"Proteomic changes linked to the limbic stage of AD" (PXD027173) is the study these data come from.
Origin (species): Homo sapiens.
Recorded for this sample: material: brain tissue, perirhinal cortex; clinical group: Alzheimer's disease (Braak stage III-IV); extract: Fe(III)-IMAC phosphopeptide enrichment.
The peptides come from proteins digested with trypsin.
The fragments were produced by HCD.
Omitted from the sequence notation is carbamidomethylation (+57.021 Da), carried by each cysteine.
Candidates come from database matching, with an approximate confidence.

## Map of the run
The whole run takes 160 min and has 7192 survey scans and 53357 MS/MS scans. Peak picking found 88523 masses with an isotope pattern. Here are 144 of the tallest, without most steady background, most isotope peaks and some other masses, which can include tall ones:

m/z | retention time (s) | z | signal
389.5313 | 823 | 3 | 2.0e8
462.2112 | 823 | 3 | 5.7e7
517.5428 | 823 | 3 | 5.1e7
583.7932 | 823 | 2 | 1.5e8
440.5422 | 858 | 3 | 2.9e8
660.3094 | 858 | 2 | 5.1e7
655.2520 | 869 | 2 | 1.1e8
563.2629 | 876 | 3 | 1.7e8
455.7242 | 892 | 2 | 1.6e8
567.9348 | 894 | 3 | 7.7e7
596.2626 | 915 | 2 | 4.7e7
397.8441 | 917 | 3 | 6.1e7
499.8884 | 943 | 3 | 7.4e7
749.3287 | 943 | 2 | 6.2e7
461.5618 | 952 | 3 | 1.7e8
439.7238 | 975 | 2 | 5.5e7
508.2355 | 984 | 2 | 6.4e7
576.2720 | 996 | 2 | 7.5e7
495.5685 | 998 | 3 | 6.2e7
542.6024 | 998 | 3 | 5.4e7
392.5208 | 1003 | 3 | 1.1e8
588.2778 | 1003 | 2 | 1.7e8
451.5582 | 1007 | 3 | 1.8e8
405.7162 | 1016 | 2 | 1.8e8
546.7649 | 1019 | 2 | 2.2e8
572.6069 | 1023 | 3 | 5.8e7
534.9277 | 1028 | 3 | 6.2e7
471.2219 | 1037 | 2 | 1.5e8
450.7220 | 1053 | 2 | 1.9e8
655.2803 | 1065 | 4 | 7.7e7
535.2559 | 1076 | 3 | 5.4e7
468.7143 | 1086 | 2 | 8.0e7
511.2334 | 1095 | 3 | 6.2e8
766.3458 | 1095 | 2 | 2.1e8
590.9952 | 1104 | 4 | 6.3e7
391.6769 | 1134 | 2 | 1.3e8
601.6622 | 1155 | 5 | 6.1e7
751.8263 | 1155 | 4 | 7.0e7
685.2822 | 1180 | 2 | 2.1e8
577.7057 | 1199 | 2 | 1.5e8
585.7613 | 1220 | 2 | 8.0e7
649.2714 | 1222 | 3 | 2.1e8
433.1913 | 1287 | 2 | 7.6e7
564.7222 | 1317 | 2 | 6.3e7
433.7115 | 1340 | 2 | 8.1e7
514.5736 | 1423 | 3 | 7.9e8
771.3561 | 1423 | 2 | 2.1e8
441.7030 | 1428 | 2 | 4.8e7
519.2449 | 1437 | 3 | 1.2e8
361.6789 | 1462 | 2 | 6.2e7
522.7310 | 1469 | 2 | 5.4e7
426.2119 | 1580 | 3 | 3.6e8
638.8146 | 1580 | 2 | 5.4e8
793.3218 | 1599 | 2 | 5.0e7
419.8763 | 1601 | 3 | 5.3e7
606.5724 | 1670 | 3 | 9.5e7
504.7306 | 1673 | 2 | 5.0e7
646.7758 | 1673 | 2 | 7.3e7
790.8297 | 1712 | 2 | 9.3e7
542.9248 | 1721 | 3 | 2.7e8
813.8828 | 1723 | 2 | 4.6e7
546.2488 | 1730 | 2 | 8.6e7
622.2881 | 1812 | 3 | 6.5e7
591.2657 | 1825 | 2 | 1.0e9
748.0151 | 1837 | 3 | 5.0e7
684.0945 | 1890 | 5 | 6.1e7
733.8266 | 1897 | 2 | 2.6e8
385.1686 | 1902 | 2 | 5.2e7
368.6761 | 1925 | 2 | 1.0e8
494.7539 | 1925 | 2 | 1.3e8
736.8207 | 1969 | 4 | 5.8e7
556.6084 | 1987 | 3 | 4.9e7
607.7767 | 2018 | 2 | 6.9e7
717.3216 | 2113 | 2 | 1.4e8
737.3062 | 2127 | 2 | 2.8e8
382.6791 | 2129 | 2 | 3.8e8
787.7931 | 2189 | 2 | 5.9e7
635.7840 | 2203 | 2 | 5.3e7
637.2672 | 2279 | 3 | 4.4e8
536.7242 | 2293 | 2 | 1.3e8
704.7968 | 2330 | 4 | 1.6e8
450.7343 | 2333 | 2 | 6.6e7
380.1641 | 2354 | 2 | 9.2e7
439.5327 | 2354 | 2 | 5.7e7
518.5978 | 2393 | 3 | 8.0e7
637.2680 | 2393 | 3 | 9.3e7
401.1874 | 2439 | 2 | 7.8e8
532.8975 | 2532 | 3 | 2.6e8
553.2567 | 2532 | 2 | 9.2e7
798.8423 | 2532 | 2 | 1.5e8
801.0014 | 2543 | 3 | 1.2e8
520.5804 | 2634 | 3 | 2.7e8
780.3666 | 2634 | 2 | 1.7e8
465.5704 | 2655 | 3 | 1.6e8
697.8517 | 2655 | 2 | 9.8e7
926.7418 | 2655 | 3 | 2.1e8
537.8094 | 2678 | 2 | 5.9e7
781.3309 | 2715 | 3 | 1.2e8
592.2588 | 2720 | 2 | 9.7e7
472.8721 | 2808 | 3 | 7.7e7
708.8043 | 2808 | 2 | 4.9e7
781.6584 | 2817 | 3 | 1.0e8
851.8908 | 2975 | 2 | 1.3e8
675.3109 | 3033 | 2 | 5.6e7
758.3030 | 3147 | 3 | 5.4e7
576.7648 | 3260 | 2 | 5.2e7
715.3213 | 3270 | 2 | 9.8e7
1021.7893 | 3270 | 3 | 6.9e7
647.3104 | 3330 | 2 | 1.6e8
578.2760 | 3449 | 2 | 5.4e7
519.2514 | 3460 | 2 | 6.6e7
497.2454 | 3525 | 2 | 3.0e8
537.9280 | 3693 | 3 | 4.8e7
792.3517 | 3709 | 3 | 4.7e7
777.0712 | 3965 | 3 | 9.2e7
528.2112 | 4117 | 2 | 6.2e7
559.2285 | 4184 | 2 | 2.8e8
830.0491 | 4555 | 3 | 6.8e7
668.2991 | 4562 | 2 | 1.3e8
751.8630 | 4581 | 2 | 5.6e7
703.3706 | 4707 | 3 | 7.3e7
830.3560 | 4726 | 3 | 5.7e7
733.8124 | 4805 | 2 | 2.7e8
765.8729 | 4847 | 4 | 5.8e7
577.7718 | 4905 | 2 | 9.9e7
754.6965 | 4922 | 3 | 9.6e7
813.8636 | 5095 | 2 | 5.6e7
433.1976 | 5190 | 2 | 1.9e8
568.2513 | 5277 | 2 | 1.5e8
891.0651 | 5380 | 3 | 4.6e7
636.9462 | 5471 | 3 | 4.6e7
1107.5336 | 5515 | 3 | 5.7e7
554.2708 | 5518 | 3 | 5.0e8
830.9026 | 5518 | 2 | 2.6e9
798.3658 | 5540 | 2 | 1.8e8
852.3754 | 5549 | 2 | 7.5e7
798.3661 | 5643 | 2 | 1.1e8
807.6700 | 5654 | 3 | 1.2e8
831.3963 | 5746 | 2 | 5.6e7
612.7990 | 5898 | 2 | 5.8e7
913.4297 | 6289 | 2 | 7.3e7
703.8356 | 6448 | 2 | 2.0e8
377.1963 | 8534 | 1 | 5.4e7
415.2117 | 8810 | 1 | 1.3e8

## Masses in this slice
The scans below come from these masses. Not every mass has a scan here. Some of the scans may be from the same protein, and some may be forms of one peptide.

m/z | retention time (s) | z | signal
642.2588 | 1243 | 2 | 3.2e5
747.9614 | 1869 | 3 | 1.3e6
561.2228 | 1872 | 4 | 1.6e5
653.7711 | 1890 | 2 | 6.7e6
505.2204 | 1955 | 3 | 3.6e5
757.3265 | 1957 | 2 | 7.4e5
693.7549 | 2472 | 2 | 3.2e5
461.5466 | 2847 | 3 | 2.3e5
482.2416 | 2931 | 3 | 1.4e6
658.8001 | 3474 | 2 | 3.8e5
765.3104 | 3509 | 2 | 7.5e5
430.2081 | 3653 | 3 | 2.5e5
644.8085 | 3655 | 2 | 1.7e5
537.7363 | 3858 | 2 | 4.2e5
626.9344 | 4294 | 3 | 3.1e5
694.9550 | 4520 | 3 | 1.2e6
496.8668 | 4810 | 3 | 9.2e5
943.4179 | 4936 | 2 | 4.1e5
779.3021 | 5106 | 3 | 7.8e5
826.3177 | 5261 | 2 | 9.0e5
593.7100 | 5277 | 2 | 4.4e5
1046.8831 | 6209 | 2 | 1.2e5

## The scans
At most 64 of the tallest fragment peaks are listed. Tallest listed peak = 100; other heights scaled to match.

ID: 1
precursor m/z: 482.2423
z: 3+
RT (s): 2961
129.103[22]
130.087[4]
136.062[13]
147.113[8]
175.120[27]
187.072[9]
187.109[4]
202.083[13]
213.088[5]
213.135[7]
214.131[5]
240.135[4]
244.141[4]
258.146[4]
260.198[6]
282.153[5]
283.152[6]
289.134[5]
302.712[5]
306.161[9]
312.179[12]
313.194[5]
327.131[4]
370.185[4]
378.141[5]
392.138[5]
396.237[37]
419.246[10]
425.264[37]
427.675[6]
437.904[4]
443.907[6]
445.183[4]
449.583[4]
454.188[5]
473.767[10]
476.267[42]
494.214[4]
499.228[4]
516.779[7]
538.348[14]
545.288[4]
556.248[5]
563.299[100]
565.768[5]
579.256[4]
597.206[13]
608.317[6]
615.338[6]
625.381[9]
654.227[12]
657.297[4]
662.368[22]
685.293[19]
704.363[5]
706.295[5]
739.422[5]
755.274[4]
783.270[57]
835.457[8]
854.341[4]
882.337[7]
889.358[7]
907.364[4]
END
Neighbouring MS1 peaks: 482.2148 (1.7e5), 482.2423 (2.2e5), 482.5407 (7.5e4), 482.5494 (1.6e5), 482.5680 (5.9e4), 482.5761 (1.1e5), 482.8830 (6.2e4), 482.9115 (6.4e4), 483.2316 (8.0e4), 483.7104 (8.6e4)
Interpreted peaks:
- 175.12: y1 +R
- 312.18: y2 +H
- 425.26: y3 +L
- 213.14: y3++
- 538.35: y4 +I
- 625.38: y5 +S
- 313.19: y5++
- 739.42: y6 +N
- 214.13: b2 +RG
- 494.21: b4 +S[Phospho]L
- 706.30: b6 +PD
- 907.36: b8 +NS
- 454.19: b8++
- 283.15: b3-H3PO4
- 396.24: b4-H3PO4
- 608.32: b6-H3PO4
- 889.36: b8-H2O
- 445.18: b8-H2O++
- 449.58: p-H3PO4+++
- 327.13: internal-PDN
- 378.14: internal-S[Phospho]LP
Top hit: RGS[Phospho]LPDNSILHR - 0.99
Source protein: Sorbin and SH3 domain-containing protein 2 (SORBS2, O94875)

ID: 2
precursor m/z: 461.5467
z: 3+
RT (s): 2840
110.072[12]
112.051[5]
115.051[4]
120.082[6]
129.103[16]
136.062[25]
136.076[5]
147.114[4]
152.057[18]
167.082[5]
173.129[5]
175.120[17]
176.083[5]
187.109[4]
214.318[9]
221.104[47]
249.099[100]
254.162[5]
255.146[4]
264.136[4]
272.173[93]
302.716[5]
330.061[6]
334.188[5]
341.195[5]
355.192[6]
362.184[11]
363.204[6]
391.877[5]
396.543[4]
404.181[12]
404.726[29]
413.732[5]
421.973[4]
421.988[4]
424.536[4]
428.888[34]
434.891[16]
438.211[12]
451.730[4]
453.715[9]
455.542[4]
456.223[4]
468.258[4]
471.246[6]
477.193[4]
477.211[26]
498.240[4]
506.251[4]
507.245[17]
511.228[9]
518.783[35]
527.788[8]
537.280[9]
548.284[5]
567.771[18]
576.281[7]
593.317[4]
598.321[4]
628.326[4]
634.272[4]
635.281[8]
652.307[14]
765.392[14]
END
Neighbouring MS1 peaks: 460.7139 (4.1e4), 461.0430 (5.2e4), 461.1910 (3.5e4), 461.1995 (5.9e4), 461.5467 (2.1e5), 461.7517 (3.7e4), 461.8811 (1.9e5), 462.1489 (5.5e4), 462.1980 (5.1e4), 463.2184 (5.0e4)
Interpreted peaks:
- 175.12: y1 +R
- 272.17: y2 +P
- 404.18: y6++
- 453.72: y7++ +V
- 511.23: y8++ +D
- 567.77: y9++ +L
- 424.54: y10+++ +H
- 249.10: b2 +[Gln->pyro-Glu]-QH
- 362.18: b3 +L
- 477.21: b4 +D
- 576.28: b5 +V
- 254.16: y2-H2O
- 255.15: y2-NH3
- 341.20: y3-H3PO4
- 456.22: y4-H3PO4
- 355.19: y6-H3PO4++
- 404.73: y7-H3PO4++
- 518.78: y9-H3PO4++
- 507.25: b9-H3PO4++
- 221.10: a2
- 334.19: a3
- 548.28: a5
- 428.89: p-H3PO4+++
- 455.54: p-H2O+++
- 468.26: internal-DVPR
- 110.07: H immonium
Top hit: [Gln->pyro-Glu]-QHLDVPRDS[Phospho]PR - 0.99
Source protein: Sorbin and SH3 domain-containing protein 2 (SORBS2, O94875)

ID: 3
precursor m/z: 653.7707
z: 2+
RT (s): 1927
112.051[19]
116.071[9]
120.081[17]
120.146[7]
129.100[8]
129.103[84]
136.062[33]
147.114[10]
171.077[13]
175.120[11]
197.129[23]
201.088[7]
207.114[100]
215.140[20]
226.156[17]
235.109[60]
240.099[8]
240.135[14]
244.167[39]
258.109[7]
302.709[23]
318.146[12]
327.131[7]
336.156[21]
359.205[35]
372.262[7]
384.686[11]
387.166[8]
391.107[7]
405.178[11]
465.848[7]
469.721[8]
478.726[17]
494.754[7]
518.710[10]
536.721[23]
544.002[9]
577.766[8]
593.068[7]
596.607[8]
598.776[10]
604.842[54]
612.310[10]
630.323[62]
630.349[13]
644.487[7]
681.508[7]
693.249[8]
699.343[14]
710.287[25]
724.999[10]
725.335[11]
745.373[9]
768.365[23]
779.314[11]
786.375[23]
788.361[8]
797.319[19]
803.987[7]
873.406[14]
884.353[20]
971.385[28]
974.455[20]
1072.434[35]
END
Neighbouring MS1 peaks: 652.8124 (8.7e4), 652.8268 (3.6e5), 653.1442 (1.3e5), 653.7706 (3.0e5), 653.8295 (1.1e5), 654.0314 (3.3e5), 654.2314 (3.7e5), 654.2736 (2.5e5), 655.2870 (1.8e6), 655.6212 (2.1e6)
Interpreted peaks:
- 175.12: y1 +R
- 359.21: y3 +PS
- 630.32: y6 +PSS
- 797.32: y7 +S[Phospho]
- 884.35: y8 +S
- 971.39: y9 +S
- 1072.43: y10 +T
- 536.72: y10++
- 235.11: b2 +SF
- 336.16: b3 +T
- 612.31: y6-H2O
- 699.34: y7-H3PO4
- 779.31: y7-H2O
- 786.38: y8-H3PO4
- 873.41: y9-H3PO4
- 974.46: y10-H3PO4
- 318.15: b3-H2O
- 405.18: b4-H2O
- 207.11: a2
- 120.08: F immonium
Top hit: SFTSSS[Phospho]PSSPSR - 0.70; alternatively SFTSSSPSS[Phospho]PSR - 0.20
Source protein: Sorbin and SH3 domain-containing protein 2 (SORBS2, O94875)

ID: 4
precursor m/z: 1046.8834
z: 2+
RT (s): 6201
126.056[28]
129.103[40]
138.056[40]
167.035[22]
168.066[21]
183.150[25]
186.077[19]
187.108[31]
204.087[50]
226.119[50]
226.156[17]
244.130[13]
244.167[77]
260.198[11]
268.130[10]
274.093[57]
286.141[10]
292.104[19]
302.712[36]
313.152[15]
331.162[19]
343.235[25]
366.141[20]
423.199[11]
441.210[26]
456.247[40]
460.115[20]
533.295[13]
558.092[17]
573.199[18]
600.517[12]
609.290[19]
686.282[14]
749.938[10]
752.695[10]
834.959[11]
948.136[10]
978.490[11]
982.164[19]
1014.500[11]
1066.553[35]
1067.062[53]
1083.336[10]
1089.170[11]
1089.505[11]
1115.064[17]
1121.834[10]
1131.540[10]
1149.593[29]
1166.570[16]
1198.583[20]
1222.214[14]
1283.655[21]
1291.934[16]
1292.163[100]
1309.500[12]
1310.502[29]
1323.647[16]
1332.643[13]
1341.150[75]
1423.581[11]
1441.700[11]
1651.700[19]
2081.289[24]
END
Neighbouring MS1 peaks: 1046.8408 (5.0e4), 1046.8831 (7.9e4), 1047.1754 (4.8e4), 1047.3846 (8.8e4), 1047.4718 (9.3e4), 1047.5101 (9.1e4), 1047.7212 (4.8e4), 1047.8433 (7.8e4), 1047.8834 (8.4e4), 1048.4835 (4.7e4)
Interpreted peaks:
- 244.17: y2 +PK
- 456.25: y4 +PD
- 1309.50: y11
- 558.09: b4
- 129.10: y1-H2O
- 226.16: y2-H2O
- 460.12: b4-H3PO4
- 573.20: b5-H3PO4
- 686.28: b6-H3PO4
Top hit: S[Phospho]CDDLLNDDCDSFPDPK - 0.90
Source protein: Sorbin and SH3 domain-containing protein 2 (SORBS2, O94875)

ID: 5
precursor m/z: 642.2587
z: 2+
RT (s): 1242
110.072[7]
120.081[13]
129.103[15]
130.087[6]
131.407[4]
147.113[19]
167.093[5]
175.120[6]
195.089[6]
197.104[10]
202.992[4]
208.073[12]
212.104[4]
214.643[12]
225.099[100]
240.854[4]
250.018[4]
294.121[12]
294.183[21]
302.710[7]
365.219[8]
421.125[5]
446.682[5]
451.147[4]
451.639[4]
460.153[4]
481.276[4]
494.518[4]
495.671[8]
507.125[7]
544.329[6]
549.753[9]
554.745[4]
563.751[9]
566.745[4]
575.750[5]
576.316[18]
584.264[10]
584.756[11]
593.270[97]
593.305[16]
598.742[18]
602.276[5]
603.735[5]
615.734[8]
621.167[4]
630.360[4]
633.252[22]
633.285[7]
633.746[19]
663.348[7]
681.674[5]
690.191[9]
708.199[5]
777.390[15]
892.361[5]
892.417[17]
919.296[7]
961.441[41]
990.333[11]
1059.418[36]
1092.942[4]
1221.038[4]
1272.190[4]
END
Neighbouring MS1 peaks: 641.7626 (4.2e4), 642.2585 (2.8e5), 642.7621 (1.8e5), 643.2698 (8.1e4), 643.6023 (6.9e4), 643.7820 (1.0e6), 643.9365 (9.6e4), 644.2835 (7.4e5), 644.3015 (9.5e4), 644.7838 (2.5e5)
Interpreted peaks:
- 147.11: y1 +K
- 294.18: y2 +F
- 365.22: y3 +A
- 576.32: y5 +PN
- 663.35: y6 +S
- 777.39: y7 +N
- 892.42: y8 +D
- 1059.42: y9 +S[Phospho]
- 598.74: y10++ +H
- 225.10: b2 +SH
- 507.13: b4 +S[Phospho]D
- 621.17: b5 +N
- 708.20: b6 +S
- 919.30: b8 +PN
- 460.15: b8++
- 990.33: b9 +A
- 495.67: b9++
- 129.10: y1-H2O
- 130.09: y1-NH3
- 961.44: y9-H3PO4
- 549.75: y10-H3PO4++
- 294.12: b3-H3PO4
- 690.19: b6-H2O
- 451.15: b8-H2O++
- 451.64: b8-NH3++
- 892.36: b9-H3PO4
- 446.68: b9-H3PO4++
- 197.10: a2
- 593.27: p-H3PO4++
- 633.25: p-H2O++
- 633.75: p-NH3++
- 212.10: internal-PN
- 110.07: H immonium
- 120.08: F immonium
Top hit: SHS[Phospho]DNSPNAFK - 0.99
Source protein: Sorbin and SH3 domain-containing protein 2 (SORBS2, O94875)

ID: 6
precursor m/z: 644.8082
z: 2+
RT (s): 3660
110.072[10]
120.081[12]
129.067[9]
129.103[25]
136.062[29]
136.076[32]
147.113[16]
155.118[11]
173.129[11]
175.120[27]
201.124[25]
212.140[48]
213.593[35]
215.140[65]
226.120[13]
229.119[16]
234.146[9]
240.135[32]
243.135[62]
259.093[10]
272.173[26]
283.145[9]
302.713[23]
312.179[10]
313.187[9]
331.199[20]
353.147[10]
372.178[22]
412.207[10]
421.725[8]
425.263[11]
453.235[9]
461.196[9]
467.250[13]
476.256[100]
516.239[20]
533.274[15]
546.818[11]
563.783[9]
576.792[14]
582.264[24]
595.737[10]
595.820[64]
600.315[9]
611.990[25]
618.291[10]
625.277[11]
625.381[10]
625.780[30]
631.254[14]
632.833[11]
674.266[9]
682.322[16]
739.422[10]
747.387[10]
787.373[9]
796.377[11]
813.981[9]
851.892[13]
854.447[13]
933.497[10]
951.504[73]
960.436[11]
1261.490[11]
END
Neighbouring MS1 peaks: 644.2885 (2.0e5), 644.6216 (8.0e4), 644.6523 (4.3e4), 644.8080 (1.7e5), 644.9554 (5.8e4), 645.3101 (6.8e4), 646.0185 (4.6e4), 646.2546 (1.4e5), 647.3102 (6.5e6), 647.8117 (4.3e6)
Relative to scan 1, the neutral mass is about 156.10 Da lighter. Shared peaks include that scan's y1, y2, y3, y5 and y6.
Interpreted peaks:
- 175.12: y1 +R
- 312.18: y2 +H
- 425.26: y3 +L
- 625.38: y5 +SI
- 739.42: y6 +N
- 854.45: y7 +D
- 951.50: y8 +P
- 476.26: y8++
- 933.50: y8-H2O
- 467.25: y8-H2O++
- 240.14: b3-H3PO4
- 595.82: p-H3PO4++
- 110.07: H immonium
Top hit: GS[Phospho]LPDNSILHR - 0.99
Source protein: Sorbin and SH3 domain-containing protein 2 (SORBS2, O94875)

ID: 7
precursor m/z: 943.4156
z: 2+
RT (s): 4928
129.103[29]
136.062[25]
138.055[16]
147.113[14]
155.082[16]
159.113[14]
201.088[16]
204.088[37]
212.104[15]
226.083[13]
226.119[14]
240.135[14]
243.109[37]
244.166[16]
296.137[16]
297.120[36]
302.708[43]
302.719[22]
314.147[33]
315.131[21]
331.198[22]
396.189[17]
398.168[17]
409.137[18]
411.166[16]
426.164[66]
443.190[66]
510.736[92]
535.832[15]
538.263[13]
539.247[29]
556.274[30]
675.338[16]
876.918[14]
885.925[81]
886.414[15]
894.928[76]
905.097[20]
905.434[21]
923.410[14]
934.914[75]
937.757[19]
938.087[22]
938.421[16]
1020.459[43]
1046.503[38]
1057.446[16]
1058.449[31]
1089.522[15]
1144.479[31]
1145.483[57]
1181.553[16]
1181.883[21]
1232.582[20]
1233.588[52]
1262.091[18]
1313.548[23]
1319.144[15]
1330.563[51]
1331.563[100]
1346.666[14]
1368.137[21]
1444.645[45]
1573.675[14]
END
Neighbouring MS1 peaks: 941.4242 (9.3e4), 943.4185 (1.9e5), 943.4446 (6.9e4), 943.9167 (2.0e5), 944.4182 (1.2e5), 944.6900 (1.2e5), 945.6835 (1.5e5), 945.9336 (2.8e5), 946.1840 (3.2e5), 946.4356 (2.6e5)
Interpreted peaks:
- 147.11: y1 +K
- 244.17: y2 +P
- 411.17: y3 +S[Phospho]
- 1057.45: y9
- 1144.48: y10 +S
- 1330.56: y11 +W
- 243.11: b2 +QN
- 314.15: b3 +A
- 443.19: b4 +E
- 556.27: b5 +I
- 129.10: y1-H2O
- 1046.50: y10-H3PO4
- 1232.58: y11-H3PO4
- 226.08: b2-NH3
- 296.14: b3-H2O
- 297.12: b3-NH3
- 426.16: b4-NH3
- 538.26: b5-H2O
- 539.25: b5-NH3
- 315.13: internal-NAE
Top hit: QNAEIWSSTEETVS[Phospho]PK - 0.65; alternatively QNAEIWSSTEET[Phospho]VSPK - 0.25; alternatively QNAEIWSS[Phospho]TEETVSPK - 0.05
Source protein: Sorbin and SH3 domain-containing protein 2 (SORBS2, O94875)

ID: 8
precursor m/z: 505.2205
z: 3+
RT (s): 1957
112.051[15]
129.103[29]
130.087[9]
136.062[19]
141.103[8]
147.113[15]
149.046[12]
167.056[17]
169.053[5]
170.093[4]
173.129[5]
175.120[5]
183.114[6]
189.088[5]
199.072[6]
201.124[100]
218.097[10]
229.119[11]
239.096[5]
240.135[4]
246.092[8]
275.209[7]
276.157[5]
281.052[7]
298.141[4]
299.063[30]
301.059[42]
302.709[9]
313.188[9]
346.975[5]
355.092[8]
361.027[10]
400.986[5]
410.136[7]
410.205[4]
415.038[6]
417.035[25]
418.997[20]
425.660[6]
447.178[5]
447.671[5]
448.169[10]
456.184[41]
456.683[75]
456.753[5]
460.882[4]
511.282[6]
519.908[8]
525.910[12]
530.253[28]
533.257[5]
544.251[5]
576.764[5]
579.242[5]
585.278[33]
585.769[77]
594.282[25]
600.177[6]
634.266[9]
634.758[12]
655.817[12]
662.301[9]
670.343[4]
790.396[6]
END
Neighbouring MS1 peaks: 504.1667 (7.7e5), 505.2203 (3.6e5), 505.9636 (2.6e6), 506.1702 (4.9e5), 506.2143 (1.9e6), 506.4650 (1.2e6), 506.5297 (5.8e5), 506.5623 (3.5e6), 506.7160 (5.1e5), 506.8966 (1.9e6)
Interpreted peaks:
- 147.11: y1 +K
- 276.16: y2 +E
- 533.26: y4 +EQ
- 662.30: y5 +E
- 790.40: y6 +K
- 579.24: y9++ +S[Phospho]AE
- 229.12: b2 +DL
- 129.10: y1-H2O
- 130.09: y1-NH3
- 530.25: y9-H3PO4++
- 594.28: y10-H3PO4++
- 634.27: y10-H2O++
- 634.76: y10-NH3++
- 201.12: a2
Top hit: DLQS[Phospho]AEKEEQEK - 0.99
Source protein: Synaptotagmin-1 (SYT1, P21579)

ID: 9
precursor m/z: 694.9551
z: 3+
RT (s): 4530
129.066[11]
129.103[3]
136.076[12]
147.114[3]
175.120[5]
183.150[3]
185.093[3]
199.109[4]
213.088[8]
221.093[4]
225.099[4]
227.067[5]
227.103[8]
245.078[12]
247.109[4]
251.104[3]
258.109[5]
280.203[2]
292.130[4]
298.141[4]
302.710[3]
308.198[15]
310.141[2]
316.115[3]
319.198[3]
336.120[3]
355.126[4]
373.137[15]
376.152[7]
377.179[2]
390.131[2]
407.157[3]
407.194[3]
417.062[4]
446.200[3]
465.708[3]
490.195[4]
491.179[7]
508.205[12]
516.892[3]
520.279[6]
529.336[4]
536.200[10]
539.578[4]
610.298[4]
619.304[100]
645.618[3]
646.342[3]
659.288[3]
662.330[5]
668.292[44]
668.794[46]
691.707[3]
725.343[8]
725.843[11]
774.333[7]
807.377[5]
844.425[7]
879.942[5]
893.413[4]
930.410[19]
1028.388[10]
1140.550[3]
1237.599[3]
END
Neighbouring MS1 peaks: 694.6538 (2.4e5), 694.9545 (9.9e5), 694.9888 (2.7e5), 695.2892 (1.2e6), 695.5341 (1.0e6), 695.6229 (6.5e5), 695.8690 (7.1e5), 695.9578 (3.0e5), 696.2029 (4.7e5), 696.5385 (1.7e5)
Interpreted peaks:
- 175.12: y1 +R
- 377.18: y3 +SD
- 1028.39: y8
- 668.29: y11++ +PPI
- 774.33: y13++ +PD
- 129.07: b2 +GA
- 258.11: b3 +E
- 373.14: b4 +D
- 536.20: b5 +Y
- 446.20: y4-H3PO4
- 930.41: y8-H3PO4
- 465.71: y8-H3PO4++
- 1140.55: y10-H3PO4
- 1237.60: y11-H3PO4
- 619.30: y11-H3PO4++
- 659.29: y11-H2O++
- 725.34: y13-H3PO4++
- 355.13: b4-H2O
- 508.21: a5
- 185.09: internal-PD-CO
- 213.09: internal-PD
- 225.10: internal-HS
- 227.07: internal-ED-H2O
- 245.08: internal-ED
- 251.10: internal-SY
- 308.20: internal-PPI
- 310.14: internal-PDP
- 316.12: internal-AED
- 376.15: internal-DYP
- 407.19: internal-PDPP
- 491.18: internal-DYPD
- 520.28: internal-PDPPI
- 136.08: Y immonium
- 668.79: y11++ iso1
- 725.84: y13-H3PO4++ iso1
Top hit: GAEDYPDPPIPHSYS[Phospho]SDR - 0.60; alternatively GAEDYPDPPIPHS[Phospho]YSSDR - 0.35
Source protein: Sorbin and SH3 domain-containing protein 2 (SORBS2, O94875)

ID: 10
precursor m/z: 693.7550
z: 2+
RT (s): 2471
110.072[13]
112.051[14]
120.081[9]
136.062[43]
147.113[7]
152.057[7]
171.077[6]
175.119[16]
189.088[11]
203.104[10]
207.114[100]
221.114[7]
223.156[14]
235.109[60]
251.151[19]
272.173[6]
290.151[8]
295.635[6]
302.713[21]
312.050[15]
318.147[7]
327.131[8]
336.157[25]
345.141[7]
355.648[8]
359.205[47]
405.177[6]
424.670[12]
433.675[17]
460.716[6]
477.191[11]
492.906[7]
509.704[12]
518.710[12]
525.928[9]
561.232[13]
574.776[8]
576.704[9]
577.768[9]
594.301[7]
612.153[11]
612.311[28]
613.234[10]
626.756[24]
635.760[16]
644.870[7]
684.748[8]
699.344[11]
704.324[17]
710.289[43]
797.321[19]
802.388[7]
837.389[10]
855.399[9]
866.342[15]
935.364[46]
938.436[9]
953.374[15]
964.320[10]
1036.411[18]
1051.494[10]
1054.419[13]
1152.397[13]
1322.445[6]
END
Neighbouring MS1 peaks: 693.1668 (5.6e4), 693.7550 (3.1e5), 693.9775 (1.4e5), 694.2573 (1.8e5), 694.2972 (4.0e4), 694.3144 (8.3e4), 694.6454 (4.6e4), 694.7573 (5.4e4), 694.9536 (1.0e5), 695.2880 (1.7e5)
Interpreted peaks:
- 175.12: y1 +R
- 359.21: y3 +PS
- 613.23: y5 +SS[Phospho]
- 710.29: y6 +P
- 355.65: y6++
- 797.32: y7 +S
- 964.32: y8 +S[Phospho]
- 1152.40: y10 +TS
- 576.70: y10++
- 235.11: b2 +SF
- 336.16: b3 +T
- 612.31: y6-H3PO4
- 699.34: y7-H3PO4
- 866.34: y8-H3PO4
- 433.68: y8-H3PO4++
- 953.37: y9-H3PO4
- 477.19: y9-H3PO4++
- 1054.42: y10-H3PO4
- 318.15: b3-H2O
- 405.18: b4-H2O
- 207.11: a2
- 684.75: p-H2O++
- 171.08: internal-TS-H2O
- 189.09: internal-TS
- 120.08: F immonium
Top hit: SFTSS[Phospho]SPSS[Phospho]PSR - 0.90; alternatively SFTSS[Phospho]SPS[Phospho]SPSR - 0.10
Source protein: Sorbin and SH3 domain-containing protein 2 (SORBS2, O94875)

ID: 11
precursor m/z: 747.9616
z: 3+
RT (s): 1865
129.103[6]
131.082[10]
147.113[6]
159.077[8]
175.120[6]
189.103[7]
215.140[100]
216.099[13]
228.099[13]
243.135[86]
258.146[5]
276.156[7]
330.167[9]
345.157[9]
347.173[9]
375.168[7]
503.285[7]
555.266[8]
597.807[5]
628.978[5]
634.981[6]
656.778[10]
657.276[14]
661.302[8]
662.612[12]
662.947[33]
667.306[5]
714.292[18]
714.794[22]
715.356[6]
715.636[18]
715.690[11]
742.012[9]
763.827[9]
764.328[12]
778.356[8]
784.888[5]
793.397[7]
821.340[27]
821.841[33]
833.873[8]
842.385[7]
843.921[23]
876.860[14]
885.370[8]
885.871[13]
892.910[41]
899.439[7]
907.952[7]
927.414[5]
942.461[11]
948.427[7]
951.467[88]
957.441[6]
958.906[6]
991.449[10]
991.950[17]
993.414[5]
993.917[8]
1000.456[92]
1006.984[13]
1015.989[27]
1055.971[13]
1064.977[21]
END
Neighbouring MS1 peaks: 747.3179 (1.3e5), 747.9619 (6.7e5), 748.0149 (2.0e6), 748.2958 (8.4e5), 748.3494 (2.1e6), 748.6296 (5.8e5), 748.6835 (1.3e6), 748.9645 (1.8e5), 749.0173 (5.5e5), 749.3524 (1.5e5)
Interpreted peaks:
- 175.12: y1 +R
- 555.27: y4 +HQD
- 656.78: y11++
- 714.29: y12++ +D
- 763.83: y13++ +V
- 821.34: y14++ +D
- 885.37: y15++ +Q
- 958.91: y16++ +F
- 159.08: b2 +SA
- 876.86: y15-NH3++
- 993.41: y17-H3PO4++
- 228.10: b3-H3PO4
- 375.17: b4-H3PO4
- 131.08: a2
- 657.28: y11++ iso1
- 714.79: y12++ iso1
- 764.33: y13++ iso1
- 821.84: y14++ iso1
- 885.87: y15++ iso1
- 993.92: y17-H3PO4++ iso1
Top hit: SAS[Phospho]FQDVDTANSSCHHQDR - 0.85
Source protein: Sorbin and SH3 domain-containing protein 2 (SORBS2, O94875)

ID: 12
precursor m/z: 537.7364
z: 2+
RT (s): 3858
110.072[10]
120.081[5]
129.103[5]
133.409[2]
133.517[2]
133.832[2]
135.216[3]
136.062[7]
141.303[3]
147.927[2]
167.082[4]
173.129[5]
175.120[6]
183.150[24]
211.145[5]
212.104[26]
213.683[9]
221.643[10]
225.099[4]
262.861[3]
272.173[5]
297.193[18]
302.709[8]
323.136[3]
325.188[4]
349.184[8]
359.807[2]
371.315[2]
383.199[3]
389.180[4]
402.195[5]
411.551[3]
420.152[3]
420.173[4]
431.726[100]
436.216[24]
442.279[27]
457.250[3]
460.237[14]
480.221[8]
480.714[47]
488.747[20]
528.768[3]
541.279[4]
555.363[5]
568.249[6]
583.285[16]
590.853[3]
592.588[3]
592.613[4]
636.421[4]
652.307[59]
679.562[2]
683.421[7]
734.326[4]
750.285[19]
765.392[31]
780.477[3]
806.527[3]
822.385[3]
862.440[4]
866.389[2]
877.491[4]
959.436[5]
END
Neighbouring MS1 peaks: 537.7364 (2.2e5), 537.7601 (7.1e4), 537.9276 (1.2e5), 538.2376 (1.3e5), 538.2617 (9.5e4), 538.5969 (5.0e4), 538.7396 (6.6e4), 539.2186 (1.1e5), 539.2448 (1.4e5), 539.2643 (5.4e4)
Interpreted peaks:
- 175.12: y1 +R
- 349.18: y3 +SS
- 436.22: y4 +S
- 583.29: y5 +F
- 750.29: y6 +S[Phospho]
- 480.71: y8++ +PI
- 212.10: b3 +GGP
- 325.19: b4 +I
- 652.31: y6-H3PO4
- 765.39: y7-H3PO4
- 383.20: y7-H3PO4++
- 862.44: y8-H3PO4
- 431.73: y8-H3PO4++
- 460.24: y9-H3PO4++
- 541.28: b6-H3PO4
- 297.19: a4
- 488.75: p-H3PO4++
- 183.15: internal-PI-CO
- 211.15: internal-PI
- 120.08: F immonium
Top hit: GGPIS[Phospho]FSSSR - 0.99
Source protein: Myosin-10 (MYH10, P35580)

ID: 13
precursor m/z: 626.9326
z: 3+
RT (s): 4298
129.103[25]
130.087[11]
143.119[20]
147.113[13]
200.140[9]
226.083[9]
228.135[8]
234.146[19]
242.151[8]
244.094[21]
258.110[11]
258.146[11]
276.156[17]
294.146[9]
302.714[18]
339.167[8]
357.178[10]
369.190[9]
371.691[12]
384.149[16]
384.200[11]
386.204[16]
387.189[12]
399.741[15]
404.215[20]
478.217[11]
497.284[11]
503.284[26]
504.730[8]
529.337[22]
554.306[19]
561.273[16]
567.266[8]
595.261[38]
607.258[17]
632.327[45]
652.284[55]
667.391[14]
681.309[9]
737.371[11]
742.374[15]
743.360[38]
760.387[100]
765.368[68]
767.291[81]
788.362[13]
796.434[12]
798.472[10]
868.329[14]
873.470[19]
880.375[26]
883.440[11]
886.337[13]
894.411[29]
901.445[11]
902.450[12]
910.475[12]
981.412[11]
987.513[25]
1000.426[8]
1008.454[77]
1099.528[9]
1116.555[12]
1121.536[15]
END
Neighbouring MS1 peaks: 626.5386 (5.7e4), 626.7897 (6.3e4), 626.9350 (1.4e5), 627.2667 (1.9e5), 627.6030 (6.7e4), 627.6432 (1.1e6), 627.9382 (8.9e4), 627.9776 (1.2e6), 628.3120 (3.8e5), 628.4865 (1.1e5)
Interpreted peaks:
- 147.11: y1 +K
- 234.15: y2 +S
- 478.22: y4 +ED
- 607.26: y5 +E
- 767.29: y6 +C
- 384.15: y6++
- 880.38: y7 +L
- 886.34: b8
- 129.10: y1-H2O
- 130.09: y1-NH3
- 788.36: b8-H3PO4
- 868.33: b8-H2O
- 901.45: b9-H3PO4
- 981.41: b9-H2O
- 902.45: b9-H3PO4 iso1
Top hit: VKSES[Phospho]MGSLLCEEDSK - 0.55; alternatively VKS[Phospho]ESMGSLLCEEDSK - 0.35
Source protein: Sorbin and SH3 domain-containing protein 2 (SORBS2, O94875)

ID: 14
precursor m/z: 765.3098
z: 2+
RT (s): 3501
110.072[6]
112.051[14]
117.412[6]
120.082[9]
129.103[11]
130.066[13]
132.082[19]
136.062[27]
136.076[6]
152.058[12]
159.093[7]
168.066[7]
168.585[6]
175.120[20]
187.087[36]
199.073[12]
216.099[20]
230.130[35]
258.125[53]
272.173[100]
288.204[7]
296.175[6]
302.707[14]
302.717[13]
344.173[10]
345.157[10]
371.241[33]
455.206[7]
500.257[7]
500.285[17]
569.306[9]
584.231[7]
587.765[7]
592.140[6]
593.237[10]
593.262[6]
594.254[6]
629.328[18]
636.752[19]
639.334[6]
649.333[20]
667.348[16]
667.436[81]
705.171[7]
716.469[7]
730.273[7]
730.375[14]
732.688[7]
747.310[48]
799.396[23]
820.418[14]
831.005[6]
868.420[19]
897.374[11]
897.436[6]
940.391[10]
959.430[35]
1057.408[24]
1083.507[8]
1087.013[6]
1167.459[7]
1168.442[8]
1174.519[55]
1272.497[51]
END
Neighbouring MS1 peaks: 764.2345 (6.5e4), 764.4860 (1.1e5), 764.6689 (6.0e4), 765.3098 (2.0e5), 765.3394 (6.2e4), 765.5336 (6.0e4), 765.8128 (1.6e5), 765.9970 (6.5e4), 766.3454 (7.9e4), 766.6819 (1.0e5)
Interpreted peaks:
- 175.12: y1 +R
- 272.17: y2 +P
- 371.24: y3 +V
- 500.29: y4 +E
- 629.33: y5 +E
- 730.38: y6 +T
- 897.37: y7 +S[Phospho]
- 1057.41: y8 +C
- 593.24: y9++ +Q
- 1272.50: y10 +S
- 636.75: y10++
- 258.13: b2 +AW
- 345.16: b3 +S
- 799.40: y7-H3PO4
- 959.43: y8-H3PO4
- 1167.46: y9-H2O
- 1168.44: y9-NH3
- 584.23: y9-H2O++
- 1174.52: y10-H3PO4
- 587.77: y10-H3PO4++
- 455.21: b4-H2O
- 230.13: a2
- 216.10: internal-SQ
- 159.09: W immonium
Top hit: AWSQCS[Phospho]TEEVPR - 0.98
Source protein: Sorbin and SH3 domain-containing protein 2 (SORBS2, O94875)

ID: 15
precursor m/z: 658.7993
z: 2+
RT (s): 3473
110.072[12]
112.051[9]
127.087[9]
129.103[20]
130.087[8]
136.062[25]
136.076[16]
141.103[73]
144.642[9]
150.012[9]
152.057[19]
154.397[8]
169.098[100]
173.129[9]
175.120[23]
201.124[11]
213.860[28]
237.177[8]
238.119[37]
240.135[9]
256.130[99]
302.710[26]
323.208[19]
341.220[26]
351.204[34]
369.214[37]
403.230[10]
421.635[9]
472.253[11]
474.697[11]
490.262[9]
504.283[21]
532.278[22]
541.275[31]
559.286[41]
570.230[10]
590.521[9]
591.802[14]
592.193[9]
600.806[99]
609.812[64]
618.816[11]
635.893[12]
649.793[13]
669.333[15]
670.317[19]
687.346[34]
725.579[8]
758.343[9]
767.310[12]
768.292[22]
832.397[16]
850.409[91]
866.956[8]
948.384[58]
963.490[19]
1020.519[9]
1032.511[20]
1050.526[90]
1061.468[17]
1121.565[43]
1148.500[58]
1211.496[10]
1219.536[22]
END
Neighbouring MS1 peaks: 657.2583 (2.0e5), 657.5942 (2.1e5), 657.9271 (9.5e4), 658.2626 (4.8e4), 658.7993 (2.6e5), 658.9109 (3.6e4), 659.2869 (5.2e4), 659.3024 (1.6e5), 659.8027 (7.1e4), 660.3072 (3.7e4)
Interpreted peaks:
- 175.12: y1 +R
- 403.23: y3 +ID
- 570.23: y4 +S[Phospho]
- 948.38: y7 +YQS
- 474.70: y7++
- 1061.47: y8 +L
- 1148.50: y9 +S
- 1219.54: y10 +A
- 169.10: b2 +PA
- 256.13: b3 +S
- 369.21: b4 +L
- 532.28: b5 +Y
- 472.25: y4-H3PO4
- 559.29: y5-H3PO4
- 687.35: y6-H3PO4
- 767.31: y6-H2O
- 768.29: y6-NH3
- 850.41: y7-H3PO4
- 963.49: y8-H3PO4
- 1050.53: y9-H3PO4
- 1121.57: y10-H3PO4
- 238.12: b3-H2O
- 351.20: b4-H2O
- 141.10: a2
- 341.22: a4
- 504.28: a5
- 609.81: p-H3PO4++
- 649.79: p-H2O++
- 173.13: internal-SL-CO
- 201.12: internal-SL
- 136.08: Y immonium
Top hit: PASLYQSS[Phospho]IDR - 0.95; alternatively PASLYQS[Phospho]SIDR - 0.05
Source protein: Sorbin and SH3 domain-containing protein 2 (SORBS2, O94875)

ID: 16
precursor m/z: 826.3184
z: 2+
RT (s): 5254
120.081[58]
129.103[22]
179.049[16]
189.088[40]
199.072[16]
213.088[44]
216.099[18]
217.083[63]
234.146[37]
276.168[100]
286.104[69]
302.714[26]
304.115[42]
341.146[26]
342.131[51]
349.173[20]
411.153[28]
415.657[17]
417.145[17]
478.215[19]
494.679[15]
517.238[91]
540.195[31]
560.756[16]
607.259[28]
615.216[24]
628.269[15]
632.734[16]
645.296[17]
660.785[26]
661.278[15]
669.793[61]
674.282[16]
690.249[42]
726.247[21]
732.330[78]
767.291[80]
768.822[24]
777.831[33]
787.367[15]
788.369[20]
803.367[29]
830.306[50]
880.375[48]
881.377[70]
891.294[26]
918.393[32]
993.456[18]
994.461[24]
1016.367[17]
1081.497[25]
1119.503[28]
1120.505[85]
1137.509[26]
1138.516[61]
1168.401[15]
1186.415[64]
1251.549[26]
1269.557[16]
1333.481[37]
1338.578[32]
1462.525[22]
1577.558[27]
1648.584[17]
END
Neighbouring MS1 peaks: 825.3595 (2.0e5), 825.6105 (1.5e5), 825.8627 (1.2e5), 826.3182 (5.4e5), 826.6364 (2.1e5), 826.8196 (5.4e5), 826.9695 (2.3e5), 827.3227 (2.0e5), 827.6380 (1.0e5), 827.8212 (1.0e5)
Interpreted peaks:
- 234.15: y2 +SK
- 349.17: y3 +D
- 478.22: y4 +E
- 607.26: y5 +E
- 767.29: y6 +C
- 880.38: y7 +L
- 993.46: y8 +L
- 1137.51: y10 +GS
- 217.08: b2 +SE
- 129.10: y1-H2O
- 1119.50: y10-H2O
- 199.07: b2-H2O
- 286.10: b3-H3PO4
- 417.15: b4-H3PO4
- 674.28: b7-H3PO4
- 787.37: b8-H3PO4
- 189.09: a2
Top hit: SES[Phospho]MGSLLCEEDSK - 0.60; alternatively SESMGS[Phospho]LLCEEDSK - 0.35
Source protein: Sorbin and SH3 domain-containing protein 2 (SORBS2, O94875)

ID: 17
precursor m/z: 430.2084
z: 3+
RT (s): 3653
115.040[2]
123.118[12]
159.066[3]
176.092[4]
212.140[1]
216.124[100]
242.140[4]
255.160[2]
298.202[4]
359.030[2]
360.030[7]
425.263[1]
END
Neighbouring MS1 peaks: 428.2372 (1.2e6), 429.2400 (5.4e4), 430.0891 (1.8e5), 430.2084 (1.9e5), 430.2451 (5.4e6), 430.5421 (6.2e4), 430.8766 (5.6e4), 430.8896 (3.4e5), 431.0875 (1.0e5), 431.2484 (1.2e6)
Interpreted peaks:
- 425.26: y3 +LHR
Top hit: GS[Phospho]LPDNSILHR - 0.40; alternatively GSLPDNS[Phospho]ILHR - 0.20
Source protein: Sorbin and SH3 domain-containing protein 2 (SORBS2, O94875), if the peptide is right

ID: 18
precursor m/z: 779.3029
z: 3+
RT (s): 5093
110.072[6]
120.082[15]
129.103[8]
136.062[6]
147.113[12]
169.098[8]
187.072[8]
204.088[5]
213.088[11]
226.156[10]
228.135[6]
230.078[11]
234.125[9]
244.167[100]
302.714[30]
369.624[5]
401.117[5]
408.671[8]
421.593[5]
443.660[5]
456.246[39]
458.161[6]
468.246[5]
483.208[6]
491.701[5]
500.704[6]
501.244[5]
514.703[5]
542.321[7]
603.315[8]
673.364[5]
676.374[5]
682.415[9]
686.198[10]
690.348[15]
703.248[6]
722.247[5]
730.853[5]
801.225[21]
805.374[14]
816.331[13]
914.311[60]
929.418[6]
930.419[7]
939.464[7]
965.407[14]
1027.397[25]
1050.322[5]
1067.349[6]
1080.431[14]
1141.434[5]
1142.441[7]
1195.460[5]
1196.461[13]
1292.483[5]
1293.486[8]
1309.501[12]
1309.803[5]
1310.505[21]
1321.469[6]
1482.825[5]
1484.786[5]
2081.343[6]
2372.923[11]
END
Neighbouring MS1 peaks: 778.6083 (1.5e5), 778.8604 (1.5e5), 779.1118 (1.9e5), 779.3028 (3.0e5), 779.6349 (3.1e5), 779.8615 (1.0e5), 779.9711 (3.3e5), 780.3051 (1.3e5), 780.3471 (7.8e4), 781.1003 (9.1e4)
Relative to scan 4, this peptide measures about 243.13 Da heavier. Recurring here: that scan's y2, y4 and y11. Shifted by that mass: that scan's b4 to 801.23 (b6 here).
Interpreted peaks:
- 147.11: y1 +K
- 244.17: y2 +P
- 456.25: y4 +PD
- 603.32: y5 +F
- 690.35: y6 +S
- 805.37: y7 +D
- 965.41: y8 +C
- 483.21: y8++
- 1080.43: y9 +D
- 1195.46: y10 +D
- 1309.50: y11 +N
- 686.20: b5
- 801.23: b6 +D
- 401.12: b6++
- 914.31: b7 +L
- 1027.40: b8 +L
- 1141.43: b9 +N
- 129.10: y1-H2O
- 226.16: y2-H2O
- 1292.48: y11-NH3
- 703.25: b6-H3PO4
- 816.33: b7-H3PO4
- 408.67: b7-H3PO4++
- 929.42: b8-H3PO4
- 213.09: internal-PD
- 228.14: internal-LN
- 230.08: internal-ND
- 120.08: F immonium
- 930.42: b8-H3PO4 iso1
Top hit: SRS[Phospho]CDDLLNDDCDSFPDPK - 0.65; alternatively S[Phospho]RSCDDLLNDDCDSFPDPK - 0.35
Source protein: Sorbin and SH3 domain-containing protein 2 (SORBS2, O94875)

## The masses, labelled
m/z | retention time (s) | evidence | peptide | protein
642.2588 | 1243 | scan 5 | SHS[Phospho]DNSPNAFK | SORBS2
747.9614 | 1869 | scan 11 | SAS[Phospho]FQDVDTANSSCHHQDR | SORBS2
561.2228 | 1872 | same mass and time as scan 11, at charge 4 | SAS[Phospho]FQDVDTANSSCHHQDR | SORBS2
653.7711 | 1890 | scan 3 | SFTSSS[Phospho]PSSPSR (site uncertain) | SORBS2
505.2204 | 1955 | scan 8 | DLQS[Phospho]AEKEEQEK | SYT1
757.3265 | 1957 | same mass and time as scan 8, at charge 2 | DLQS[Phospho]AEKEEQEK | SYT1
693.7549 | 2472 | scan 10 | SFTSS[Phospho]SPSS[Phospho]PSR (site uncertain) | SORBS2
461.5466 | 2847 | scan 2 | [Gln->pyro-Glu]-QHLDVPRDS[Phospho]PR | SORBS2
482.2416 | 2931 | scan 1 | RGS[Phospho]LPDNSILHR | SORBS2
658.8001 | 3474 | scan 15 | PASLYQSS[Phospho]IDR (site uncertain) | SORBS2
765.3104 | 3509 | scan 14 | AWSQCS[Phospho]TEEVPR | SORBS2
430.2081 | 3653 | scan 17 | GS[Phospho]LPDNSILHR (only a guess) | SORBS2, if the peptide is right
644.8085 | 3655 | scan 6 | GS[Phospho]LPDNSILHR | SORBS2
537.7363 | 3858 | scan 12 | GGPIS[Phospho]FSSSR | MYH10
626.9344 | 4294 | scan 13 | VKSES[Phospho]MGSLLCEEDSK (site uncertain) | SORBS2
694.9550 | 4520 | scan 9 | GAEDYPDPPIPHSYS[Phospho]SDR (site uncertain) | SORBS2
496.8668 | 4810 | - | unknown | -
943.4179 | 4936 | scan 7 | QNAEIWSSTEETVS[Phospho]PK (site uncertain) | SORBS2
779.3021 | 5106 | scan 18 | SRS[Phospho]CDDLLNDDCDSFPDPK (site uncertain) | SORBS2
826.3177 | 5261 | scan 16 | SES[Phospho]MGSLLCEEDSK (site uncertain) | SORBS2
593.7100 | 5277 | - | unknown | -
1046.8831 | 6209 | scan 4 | S[Phospho]CDDLLNDDCDSFPDPK | SORBS2

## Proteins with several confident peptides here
- Scans 1, 2, 3, 4, 5, 6, 7, 9, 10, 11, 13, 14, 15, 16 and 18: 14 peptides of Sorbin and SH3 domain-containing protein 2 (SORBS2, O94875). These scans cover residues 152-162, 228-238, 294-305, 340-350, 363-378, 381-415, 492-503, 748-759, 811-829 and 1003-1020 of its 1100 residues. Scan 17 may belong here too.